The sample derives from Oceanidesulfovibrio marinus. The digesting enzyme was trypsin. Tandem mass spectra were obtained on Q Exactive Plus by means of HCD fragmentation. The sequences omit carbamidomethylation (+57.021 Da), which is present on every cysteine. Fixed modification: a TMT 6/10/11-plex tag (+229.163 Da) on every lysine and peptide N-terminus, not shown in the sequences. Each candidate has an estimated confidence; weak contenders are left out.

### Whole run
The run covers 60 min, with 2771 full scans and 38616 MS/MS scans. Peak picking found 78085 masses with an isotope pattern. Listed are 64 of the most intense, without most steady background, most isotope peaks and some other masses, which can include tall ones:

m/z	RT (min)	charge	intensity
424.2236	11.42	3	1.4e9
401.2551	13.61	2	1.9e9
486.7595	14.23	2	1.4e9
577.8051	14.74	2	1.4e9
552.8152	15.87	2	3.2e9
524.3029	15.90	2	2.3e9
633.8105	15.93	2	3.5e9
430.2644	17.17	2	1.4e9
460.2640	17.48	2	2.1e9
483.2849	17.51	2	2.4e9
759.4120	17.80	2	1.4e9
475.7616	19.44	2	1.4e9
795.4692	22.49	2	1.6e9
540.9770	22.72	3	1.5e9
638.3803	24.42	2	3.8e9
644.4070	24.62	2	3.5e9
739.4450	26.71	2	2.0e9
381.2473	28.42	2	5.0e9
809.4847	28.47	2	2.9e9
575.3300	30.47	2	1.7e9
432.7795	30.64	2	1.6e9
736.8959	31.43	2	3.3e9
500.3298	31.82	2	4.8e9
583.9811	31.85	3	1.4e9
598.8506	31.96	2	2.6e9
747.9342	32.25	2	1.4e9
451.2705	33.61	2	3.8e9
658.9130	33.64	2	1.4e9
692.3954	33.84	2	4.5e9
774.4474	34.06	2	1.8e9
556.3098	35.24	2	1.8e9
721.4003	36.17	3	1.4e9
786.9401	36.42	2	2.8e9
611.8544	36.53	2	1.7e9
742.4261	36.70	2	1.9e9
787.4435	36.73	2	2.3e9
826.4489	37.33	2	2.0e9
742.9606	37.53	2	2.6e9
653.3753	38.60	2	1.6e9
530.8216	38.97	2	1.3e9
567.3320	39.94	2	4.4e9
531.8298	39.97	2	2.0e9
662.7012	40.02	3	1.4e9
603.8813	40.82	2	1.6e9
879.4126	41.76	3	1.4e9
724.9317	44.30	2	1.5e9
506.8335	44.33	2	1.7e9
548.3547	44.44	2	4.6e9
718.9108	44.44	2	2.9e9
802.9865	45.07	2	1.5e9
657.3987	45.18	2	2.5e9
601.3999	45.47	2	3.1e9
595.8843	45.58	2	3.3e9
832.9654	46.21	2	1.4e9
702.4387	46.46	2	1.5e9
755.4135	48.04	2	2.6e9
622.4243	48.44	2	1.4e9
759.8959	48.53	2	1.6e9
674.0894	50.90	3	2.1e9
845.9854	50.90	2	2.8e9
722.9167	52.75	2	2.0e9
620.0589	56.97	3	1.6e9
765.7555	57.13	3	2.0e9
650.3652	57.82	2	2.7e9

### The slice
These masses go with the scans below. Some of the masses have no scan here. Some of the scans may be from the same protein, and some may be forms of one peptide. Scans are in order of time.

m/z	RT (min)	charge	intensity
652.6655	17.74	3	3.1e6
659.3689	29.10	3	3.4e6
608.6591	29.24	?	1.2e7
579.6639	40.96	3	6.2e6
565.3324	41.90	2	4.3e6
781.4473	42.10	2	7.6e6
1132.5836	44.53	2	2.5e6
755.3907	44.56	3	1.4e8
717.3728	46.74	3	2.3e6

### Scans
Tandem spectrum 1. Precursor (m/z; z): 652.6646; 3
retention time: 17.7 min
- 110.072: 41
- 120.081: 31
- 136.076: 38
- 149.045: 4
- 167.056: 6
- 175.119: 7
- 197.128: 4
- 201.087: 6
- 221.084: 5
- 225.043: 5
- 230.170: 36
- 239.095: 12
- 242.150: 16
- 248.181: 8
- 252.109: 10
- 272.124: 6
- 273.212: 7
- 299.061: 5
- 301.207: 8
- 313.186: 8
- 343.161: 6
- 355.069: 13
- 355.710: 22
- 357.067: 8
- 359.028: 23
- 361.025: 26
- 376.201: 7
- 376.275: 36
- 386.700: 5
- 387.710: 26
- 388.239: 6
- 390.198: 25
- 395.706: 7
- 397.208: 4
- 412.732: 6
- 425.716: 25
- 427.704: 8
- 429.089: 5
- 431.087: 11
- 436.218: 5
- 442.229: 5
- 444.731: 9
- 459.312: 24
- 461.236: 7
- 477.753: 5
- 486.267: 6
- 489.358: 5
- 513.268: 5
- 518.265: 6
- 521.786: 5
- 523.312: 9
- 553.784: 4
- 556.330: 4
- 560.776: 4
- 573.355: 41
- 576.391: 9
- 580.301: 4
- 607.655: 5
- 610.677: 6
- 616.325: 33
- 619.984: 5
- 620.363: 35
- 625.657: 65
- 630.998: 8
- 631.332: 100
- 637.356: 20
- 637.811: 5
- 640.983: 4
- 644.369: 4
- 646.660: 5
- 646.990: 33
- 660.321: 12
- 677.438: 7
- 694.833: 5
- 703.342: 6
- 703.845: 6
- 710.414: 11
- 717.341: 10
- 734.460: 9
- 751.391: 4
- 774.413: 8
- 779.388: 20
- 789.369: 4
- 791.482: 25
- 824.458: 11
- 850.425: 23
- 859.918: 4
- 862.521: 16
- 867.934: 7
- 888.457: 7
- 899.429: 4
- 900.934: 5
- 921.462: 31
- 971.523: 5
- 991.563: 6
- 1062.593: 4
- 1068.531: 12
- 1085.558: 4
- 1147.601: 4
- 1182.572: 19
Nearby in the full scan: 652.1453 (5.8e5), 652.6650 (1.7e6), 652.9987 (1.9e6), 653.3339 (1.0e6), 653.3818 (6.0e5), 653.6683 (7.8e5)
Peak annotations:
110.072 imm. H
120.081 imm. F
136.076 imm. Y
230.170 tag ion
273.212 a1
301.207 b1
355.710 y4-64(2+)
376.275 y1
387.710 y4(2+)
388.239 b2
412.732 y5-64(2+)
436.218 y5-17(2+)
444.731 y5(2+)
459.312 y2-64
486.267 y6-64(2+)
518.265 y6(2+)
521.786 y7-64(2+)
523.312 y2
553.784 y7(2+)
573.355 y3-64
616.325 b5
631.332 p-64(3+)
637.356 y3
646.660 p-18(3+)
646.990 p-17(3+)
660.321 b11(2+)
710.414 y4-64
717.341 b12(2+)
751.391 a6
774.413 y4
779.388 b6
824.458 y5-64
850.425 b7
888.457 y5
921.462 b8
971.523 y6-64
1068.531 b9
1182.572 b10
Peptide: ASGGNYAAFNHNM[+15.9949]K
Confidence: high, 99%

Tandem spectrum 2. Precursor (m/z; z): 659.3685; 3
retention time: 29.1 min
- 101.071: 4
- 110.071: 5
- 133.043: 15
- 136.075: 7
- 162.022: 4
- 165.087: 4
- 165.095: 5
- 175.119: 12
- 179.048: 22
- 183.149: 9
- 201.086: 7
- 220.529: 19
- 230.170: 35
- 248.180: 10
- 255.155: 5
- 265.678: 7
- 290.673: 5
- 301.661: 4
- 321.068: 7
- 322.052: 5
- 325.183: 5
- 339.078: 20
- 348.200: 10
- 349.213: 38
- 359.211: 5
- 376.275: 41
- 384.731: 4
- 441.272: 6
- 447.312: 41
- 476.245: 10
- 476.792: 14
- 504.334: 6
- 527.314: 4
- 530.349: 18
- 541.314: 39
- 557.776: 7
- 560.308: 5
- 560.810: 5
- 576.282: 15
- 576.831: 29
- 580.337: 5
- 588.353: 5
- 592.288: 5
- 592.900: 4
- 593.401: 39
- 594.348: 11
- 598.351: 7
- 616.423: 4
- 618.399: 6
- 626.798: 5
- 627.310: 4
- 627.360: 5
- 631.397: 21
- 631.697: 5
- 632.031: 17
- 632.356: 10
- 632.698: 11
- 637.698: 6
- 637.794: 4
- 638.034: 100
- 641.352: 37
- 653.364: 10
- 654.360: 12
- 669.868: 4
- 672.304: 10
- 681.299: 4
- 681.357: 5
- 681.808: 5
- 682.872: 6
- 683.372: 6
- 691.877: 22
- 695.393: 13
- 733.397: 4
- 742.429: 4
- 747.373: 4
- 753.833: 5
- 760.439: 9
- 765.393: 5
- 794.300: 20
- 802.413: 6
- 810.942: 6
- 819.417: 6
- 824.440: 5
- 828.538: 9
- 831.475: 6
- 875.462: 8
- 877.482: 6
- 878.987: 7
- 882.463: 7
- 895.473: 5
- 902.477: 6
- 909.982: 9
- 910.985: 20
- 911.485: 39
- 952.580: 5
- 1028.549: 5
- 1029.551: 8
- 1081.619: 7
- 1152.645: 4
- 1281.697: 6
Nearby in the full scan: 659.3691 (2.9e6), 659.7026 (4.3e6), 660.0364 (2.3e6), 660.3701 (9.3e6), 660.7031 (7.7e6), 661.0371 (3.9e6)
Peak annotations:
230.170 tag ion
348.200 y4(2+)
349.213 b4(2+)
376.275 y1
384.731 b5(2+)
441.272 b6(2+)
447.312 y2
476.792 b7(2+)
530.349 y3-64
541.314 b8(2+)
576.831 b9(2+)
594.348 y3
631.397 y4-64
638.034 p-64(3+)
641.352 b10(2+)
653.364 p-18(3+)
682.872 b11-18(2+)
683.372 b11-18(2+) isotope
691.877 b11(2+)
695.393 y4
760.439 y5-64
765.393 b12(2+)
824.440 y5
831.475 y6-64
895.473 y6
952.580 b7
1081.619 b8
1152.645 b9
1281.697 b10
Peptide: VRPDALAEAETM[+15.9949]AK
Confidence: high, 99%

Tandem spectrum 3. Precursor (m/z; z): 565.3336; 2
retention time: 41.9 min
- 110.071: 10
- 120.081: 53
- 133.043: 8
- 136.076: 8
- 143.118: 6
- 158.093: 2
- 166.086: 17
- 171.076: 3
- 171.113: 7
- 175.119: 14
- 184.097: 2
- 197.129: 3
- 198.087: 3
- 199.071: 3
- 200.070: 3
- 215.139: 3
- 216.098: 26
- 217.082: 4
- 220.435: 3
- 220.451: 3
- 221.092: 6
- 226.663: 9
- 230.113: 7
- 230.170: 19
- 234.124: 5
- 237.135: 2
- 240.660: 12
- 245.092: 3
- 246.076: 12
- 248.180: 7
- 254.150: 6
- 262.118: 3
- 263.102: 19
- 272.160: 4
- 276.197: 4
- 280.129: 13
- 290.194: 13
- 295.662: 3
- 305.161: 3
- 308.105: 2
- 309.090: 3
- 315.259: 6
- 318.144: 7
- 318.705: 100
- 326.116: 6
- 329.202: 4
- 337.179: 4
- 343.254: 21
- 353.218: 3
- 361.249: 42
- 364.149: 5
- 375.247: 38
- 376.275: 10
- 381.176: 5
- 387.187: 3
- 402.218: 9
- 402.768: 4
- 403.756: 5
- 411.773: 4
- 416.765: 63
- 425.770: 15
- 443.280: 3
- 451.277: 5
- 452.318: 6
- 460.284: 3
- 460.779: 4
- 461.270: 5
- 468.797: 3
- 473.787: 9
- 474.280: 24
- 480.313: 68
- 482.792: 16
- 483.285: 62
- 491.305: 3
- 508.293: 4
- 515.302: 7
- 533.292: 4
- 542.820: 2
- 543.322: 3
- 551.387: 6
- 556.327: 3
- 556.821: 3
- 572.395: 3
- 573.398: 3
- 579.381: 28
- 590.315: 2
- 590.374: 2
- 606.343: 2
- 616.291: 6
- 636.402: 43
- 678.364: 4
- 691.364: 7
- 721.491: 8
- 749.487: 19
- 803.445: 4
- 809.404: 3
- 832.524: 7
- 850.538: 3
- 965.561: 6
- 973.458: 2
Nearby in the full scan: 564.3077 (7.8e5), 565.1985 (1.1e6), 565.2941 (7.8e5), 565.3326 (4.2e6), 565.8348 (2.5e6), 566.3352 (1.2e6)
Peak annotations:
110.071 imm. H
120.081 imm. F
143.118 int GL-28
166.086 y1
171.113 int GL
197.129 int LT-18
198.087 int TN-18
215.139 int LT
216.098 int TN
230.170 tag ion
237.135 int HV
254.150 int GLT-18
262.118 y2-18
263.102 y2-17
272.160 int GLT
280.129 y2
315.259 a1
318.705 b4(2+)
343.254 b1
364.149 y3-17
375.247 b5(2+)
381.176 y3
416.765 b6-18(2+)
425.770 b6(2+)
452.318 a2
473.787 b7-18(2+)
474.280 b7-17(2+)
480.313 b2
482.792 b7(2+)
551.387 a3
556.327 p-18(2+)
556.821 p-17(2+)
579.381 b3
636.402 b4
721.491 a5
749.487 b5
832.524 b6-18
850.538 b6
Peptide: IHVGLTNF
Confidence: high, 99%

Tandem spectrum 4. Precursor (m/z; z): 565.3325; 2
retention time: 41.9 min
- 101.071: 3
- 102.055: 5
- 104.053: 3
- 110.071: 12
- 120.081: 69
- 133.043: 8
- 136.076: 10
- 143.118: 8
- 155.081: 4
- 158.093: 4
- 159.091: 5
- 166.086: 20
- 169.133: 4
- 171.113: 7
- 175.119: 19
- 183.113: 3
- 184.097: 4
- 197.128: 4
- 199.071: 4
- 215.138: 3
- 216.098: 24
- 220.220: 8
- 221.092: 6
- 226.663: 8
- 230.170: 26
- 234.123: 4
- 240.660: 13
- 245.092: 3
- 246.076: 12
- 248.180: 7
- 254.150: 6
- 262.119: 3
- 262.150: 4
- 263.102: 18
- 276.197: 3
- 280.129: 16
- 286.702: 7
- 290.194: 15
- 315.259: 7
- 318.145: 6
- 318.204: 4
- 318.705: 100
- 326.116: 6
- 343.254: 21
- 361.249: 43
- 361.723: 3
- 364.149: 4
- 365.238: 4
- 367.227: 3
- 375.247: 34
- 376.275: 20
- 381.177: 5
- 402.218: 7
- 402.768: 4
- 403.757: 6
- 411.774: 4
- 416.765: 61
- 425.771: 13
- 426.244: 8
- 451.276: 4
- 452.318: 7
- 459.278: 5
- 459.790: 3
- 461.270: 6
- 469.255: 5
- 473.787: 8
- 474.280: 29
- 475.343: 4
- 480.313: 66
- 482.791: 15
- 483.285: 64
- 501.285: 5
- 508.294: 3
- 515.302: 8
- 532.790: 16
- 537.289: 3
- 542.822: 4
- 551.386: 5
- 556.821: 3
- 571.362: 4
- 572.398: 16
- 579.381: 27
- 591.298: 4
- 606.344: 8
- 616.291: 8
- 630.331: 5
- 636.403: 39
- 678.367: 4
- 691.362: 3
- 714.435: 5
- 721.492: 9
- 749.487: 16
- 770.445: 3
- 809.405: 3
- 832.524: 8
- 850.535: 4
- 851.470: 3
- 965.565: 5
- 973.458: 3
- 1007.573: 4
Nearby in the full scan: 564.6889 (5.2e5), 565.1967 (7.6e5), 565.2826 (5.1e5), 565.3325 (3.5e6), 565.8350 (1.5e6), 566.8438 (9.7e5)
Same precursor as scan 3 and at about the same time. The peaks in common include scan 3's b5, b5(2+), b6, b6(2+), b7(2+), y1, y2 and y3.
Peak annotations:
110.071 imm. H
120.081 imm. F
143.118 int GL-28
166.086 y1
171.113 int GL
197.128 int LT-18
215.138 int LT
216.098 int TN
230.170 tag ion
262.119 y2-18
263.102 y2-17
280.129 y2
315.259 a1
318.705 b4(2+)
343.254 b1
364.149 y3-17
375.247 b5(2+)
381.177 y3
416.765 b6-18(2+)
425.771 b6(2+)
452.318 a2
473.787 b7-18(2+)
474.280 b7-17(2+)
480.313 b2
482.791 b7(2+)
551.386 a3
556.821 p-17(2+)
579.381 b3
636.403 b4
721.492 a5
749.487 b5
832.524 b6-18
850.535 b6
Peptide: IHVGLTNF
Confidence: high, 99%

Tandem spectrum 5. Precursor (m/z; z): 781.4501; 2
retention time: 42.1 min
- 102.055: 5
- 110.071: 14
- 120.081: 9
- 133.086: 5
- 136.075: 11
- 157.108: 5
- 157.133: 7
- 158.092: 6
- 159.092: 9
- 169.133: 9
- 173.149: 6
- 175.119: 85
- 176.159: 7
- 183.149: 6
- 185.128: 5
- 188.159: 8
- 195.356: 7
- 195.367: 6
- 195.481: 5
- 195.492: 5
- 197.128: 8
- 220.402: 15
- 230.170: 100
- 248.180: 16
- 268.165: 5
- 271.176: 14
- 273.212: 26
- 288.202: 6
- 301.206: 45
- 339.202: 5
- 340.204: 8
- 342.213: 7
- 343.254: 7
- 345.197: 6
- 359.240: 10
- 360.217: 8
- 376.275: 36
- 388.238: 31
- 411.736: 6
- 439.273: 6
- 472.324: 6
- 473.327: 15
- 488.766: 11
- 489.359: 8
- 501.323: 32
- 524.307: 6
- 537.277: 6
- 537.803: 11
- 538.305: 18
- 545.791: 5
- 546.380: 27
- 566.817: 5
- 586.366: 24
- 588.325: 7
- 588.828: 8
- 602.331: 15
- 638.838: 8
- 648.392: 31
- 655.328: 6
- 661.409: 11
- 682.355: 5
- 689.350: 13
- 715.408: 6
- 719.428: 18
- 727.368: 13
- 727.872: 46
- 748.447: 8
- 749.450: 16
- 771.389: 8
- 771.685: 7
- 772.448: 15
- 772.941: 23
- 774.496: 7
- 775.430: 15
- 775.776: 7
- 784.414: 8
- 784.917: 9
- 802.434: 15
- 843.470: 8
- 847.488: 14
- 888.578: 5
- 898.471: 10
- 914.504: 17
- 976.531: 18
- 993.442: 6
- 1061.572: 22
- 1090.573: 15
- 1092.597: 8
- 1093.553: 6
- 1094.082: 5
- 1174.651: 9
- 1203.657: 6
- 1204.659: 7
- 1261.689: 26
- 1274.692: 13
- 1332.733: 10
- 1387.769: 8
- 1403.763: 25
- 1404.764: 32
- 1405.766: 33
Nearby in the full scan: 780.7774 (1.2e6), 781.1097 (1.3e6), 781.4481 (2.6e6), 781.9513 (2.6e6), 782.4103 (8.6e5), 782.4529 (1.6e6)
Peak annotations:
102.055 imm. E
120.081 imm. F
157.108 y1-18
157.133 int LA-28
158.092 y1-17
175.119 y1
185.128 int LA
230.170 tag ion
271.176 y2-17
273.212 a1
288.202 y2
301.206 b1
342.213 y3-17
359.240 y3
388.238 b2
472.324 y4
473.327 a3
501.323 b3
586.366 y5
648.392 b4
715.408 y6
719.428 b5
772.448 p-18(2+)
772.941 p-17(2+)
843.470 y7
847.488 b6
914.504 y8
976.531 b7
1061.572 y9
1090.573 b8
1174.651 y10
1203.657 b9
1204.659 b9 isotope
1261.689 y11
1274.692 b10
1387.769 b11
Peptide: ASLFAQENLAIR
Confidence: high, 99%

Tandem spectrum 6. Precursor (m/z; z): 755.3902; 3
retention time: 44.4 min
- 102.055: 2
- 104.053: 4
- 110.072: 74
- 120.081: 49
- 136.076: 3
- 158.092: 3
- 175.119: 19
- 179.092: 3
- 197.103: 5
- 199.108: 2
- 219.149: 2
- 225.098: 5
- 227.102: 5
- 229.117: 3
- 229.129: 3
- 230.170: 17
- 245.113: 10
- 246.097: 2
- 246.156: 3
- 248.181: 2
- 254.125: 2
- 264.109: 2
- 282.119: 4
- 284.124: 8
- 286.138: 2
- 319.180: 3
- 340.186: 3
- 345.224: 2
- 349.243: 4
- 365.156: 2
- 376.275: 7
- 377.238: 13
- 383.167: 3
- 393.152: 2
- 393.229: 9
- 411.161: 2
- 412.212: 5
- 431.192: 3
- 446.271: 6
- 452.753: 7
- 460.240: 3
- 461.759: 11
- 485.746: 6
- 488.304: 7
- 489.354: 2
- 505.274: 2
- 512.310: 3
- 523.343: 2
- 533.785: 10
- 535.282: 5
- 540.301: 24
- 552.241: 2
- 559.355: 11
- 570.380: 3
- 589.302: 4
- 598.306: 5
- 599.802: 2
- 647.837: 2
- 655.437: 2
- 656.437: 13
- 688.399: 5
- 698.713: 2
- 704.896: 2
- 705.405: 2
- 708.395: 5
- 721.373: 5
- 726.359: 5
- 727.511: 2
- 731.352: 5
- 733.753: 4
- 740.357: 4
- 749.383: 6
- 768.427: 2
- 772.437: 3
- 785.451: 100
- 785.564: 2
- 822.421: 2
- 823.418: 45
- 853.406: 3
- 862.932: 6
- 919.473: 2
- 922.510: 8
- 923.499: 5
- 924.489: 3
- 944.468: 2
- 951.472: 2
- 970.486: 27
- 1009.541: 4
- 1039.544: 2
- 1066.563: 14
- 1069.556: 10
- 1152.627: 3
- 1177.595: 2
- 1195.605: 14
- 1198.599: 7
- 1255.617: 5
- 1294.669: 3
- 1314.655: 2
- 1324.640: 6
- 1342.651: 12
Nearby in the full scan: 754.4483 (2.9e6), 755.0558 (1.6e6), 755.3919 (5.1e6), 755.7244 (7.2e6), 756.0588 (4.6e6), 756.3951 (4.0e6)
Peak annotations:
102.055 imm. E
110.072 imm. H
120.081 imm. F
136.076 imm. Y
158.092 y1-17
175.119 y1
197.103 int SH-28
199.108 int PE-28
225.098 int SH
227.102 int PE
229.117 int VE
229.129 y2-17
230.170 tag ion
246.156 y2
264.109 int GSH-18
282.119 int GSH
284.124 int PAD
286.138 int VEG
340.186 int PEI
345.224 y3
349.243 a1
377.238 b1
393.229 y7(2+)
411.161 int EGSH
431.192 int PADF
446.271 y4
452.753 y8-18(2+)
461.759 y8(2+)
505.274 y9(2+)
512.310 a2
533.785 y10(2+)
540.301 b2
559.355 y5
589.302 y11-18(2+)
598.306 y11(2+)
647.837 y12(2+)
688.399 y6
708.395 b4
721.373 y13(2+)
731.352 b11-18(2+)
740.357 b11(2+)
749.383 p-18(3+)
768.427 y7-17
785.451 y7
823.418 b5
853.406 b13(2+)
862.932 y16(2+)
922.510 y8
944.468 y17(2+)
951.472 b15-18(2+)
970.486 b6
1009.541 y9
1066.563 y10
1069.556 b7
1177.595 y11-18
1195.605 y11
1198.599 b8
1255.617 b9
1294.669 y12
1314.655 a10
1324.640 b10-18
1342.651 b10
Peptide: FYPADFVEGSHPEITVAR
Confidence: high, 99%

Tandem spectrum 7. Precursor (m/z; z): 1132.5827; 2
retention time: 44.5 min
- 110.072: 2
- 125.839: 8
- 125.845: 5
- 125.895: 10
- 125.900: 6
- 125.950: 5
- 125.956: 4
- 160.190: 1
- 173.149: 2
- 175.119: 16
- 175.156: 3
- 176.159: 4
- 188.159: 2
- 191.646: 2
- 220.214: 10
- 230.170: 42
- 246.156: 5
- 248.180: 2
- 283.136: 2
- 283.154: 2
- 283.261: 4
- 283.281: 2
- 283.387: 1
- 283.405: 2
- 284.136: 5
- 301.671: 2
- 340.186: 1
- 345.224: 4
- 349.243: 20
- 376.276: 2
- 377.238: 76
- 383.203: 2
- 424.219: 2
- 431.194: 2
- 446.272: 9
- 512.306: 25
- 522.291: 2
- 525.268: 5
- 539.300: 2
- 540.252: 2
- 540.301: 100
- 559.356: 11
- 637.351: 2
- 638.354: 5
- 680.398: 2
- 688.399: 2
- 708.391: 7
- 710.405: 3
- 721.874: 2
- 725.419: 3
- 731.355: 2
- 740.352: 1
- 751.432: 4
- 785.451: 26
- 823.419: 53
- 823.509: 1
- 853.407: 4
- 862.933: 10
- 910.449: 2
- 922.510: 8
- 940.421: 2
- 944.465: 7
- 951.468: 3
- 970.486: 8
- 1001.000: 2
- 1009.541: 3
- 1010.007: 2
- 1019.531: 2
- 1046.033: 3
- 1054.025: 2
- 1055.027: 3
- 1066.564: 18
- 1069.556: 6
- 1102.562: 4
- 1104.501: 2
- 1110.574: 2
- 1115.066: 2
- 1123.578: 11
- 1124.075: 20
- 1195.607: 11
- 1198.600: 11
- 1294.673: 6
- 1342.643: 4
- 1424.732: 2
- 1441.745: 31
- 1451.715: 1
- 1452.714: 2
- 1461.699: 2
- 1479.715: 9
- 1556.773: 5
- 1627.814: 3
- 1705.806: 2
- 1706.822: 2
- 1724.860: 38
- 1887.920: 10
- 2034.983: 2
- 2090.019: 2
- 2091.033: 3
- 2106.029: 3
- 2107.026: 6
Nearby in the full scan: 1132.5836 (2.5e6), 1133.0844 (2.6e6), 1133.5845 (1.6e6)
Same neutral mass as scan 6, in a different charge state and at about the same time. Recurring here: that scan's y7, y8, y9, y10, y11, y12, y16(2+) and y17(2+).
Peak annotations:
110.072 imm. H
175.119 y1
230.170 tag ion
246.156 y2
340.186 int PEI
345.224 y3
349.243 a1
377.238 b1
431.194 int PADF
446.272 y4
512.306 a2
522.291 b2-18
525.268 y10-17(2+)
540.301 b2
559.356 y5
637.351 b3
680.398 a4
688.399 y6
708.391 b4
731.355 b11-18(2+)
740.352 b11(2+)
785.451 y7
823.419 b5
853.407 b13(2+)
862.933 y16(2+)
922.510 y8
944.465 y17(2+)
951.468 b15-18(2+)
970.486 b6
1001.000 b16-18(2+)
1009.541 y9
1010.007 b16(2+)
1066.564 y10
1069.556 b7
1123.578 p-18(2+)
1124.075 p-17(2+)
1195.607 y11
1198.600 b8
1294.673 y12
1342.643 b10
1441.745 y13
1451.715 a11
1452.714 a11 isotope
1461.699 b11-18
1479.715 b11
1556.773 y14
1627.814 y15
1705.806 b13
1706.822 b13 isotope
1724.860 y16
1887.920 y17
Peptide: FYPADFVEGSHPEITVAR
Confidence: high, 99%

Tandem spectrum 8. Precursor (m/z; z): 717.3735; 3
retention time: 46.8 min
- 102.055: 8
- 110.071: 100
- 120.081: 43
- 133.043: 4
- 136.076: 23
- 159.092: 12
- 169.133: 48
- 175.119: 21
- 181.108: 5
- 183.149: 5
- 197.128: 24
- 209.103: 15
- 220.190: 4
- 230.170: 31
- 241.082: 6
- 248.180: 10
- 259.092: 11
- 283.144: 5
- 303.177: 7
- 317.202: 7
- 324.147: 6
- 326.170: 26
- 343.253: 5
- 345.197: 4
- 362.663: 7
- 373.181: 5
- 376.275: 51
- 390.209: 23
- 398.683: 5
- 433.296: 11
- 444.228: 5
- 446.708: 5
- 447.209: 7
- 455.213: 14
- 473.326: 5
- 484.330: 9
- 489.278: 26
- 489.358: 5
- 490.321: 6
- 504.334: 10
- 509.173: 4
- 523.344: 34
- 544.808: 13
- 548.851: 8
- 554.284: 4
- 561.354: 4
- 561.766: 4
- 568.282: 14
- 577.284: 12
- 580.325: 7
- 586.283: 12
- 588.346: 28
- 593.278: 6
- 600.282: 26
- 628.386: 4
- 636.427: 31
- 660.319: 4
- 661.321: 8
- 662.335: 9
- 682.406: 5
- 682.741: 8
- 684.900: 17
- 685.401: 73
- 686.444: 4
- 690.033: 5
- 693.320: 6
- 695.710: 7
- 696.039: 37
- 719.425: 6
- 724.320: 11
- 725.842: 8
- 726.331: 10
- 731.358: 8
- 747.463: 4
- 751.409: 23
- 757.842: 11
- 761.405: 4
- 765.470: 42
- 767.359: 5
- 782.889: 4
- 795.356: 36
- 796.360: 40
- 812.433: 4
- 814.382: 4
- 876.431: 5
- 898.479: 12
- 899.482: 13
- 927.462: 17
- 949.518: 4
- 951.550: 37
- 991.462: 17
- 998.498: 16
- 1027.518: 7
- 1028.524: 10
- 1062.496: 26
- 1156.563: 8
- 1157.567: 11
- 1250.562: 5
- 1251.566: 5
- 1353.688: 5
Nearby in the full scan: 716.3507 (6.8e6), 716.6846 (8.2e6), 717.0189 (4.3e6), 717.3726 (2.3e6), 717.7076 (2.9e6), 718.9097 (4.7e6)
Peak annotations:
102.055 imm. E
110.071 imm. H
120.081 imm. F
159.092 imm. W
230.170 tag ion
317.202 a1
345.197 b1
376.275 y1
523.344 y2
544.808 y6(2+)
580.325 y7(2+)
600.282 b9(2+)
636.427 y3
662.335 b4
693.320 b10(2+)
696.039 p-64(3+)
747.463 y4-18
757.842 b11(2+)
761.405 b5
765.470 y4
812.433 b6-64
814.382 b12(2+)
876.431 b6
927.462 b7-64
951.550 y5
991.462 b7
998.498 b8-64
1062.496 b8
Peptide: DM[+15.9949]GLVDDAHWELFK
Confidence: high, 99%

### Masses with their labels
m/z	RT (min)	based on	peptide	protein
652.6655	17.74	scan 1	ASGGNYAAFNHNM[+15.9949]K	HD family phosphohydrolase (A0A6P1ZL16)
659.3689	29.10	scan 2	VRPDALAEAETM[+15.9949]AK	mnmG
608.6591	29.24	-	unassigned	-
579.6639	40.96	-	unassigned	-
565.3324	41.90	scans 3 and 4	IHVGLTNF	mnmG
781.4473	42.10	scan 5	ASLFAQENLAIR	mnmG
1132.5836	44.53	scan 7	FYPADFVEGSHPEITVAR	HD family phosphohydrolase (A0A6P1ZL16)
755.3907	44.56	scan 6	FYPADFVEGSHPEITVAR	HD family phosphohydrolase (A0A6P1ZL16)
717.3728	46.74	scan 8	DM[+15.9949]GLVDDAHWELFK	mnmG

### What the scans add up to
- Scans 1, 6 and 7: 2 peptides of HD family phosphohydrolase (DQK91_03820, A0A6P1ZL16). These scans cover residues 84-101 and 359-372 of its 439 residues.
- Scans 2, 3, 4, 5 and 8: 4 peptides of tRNA uridine 5-carboxymethylaminomethyl modification enzyme MnmG (mnmG, A0ABX6NBS9). These scans cover residues 112-123, 165-172, 455-468 and 537-550 of its 634 residues.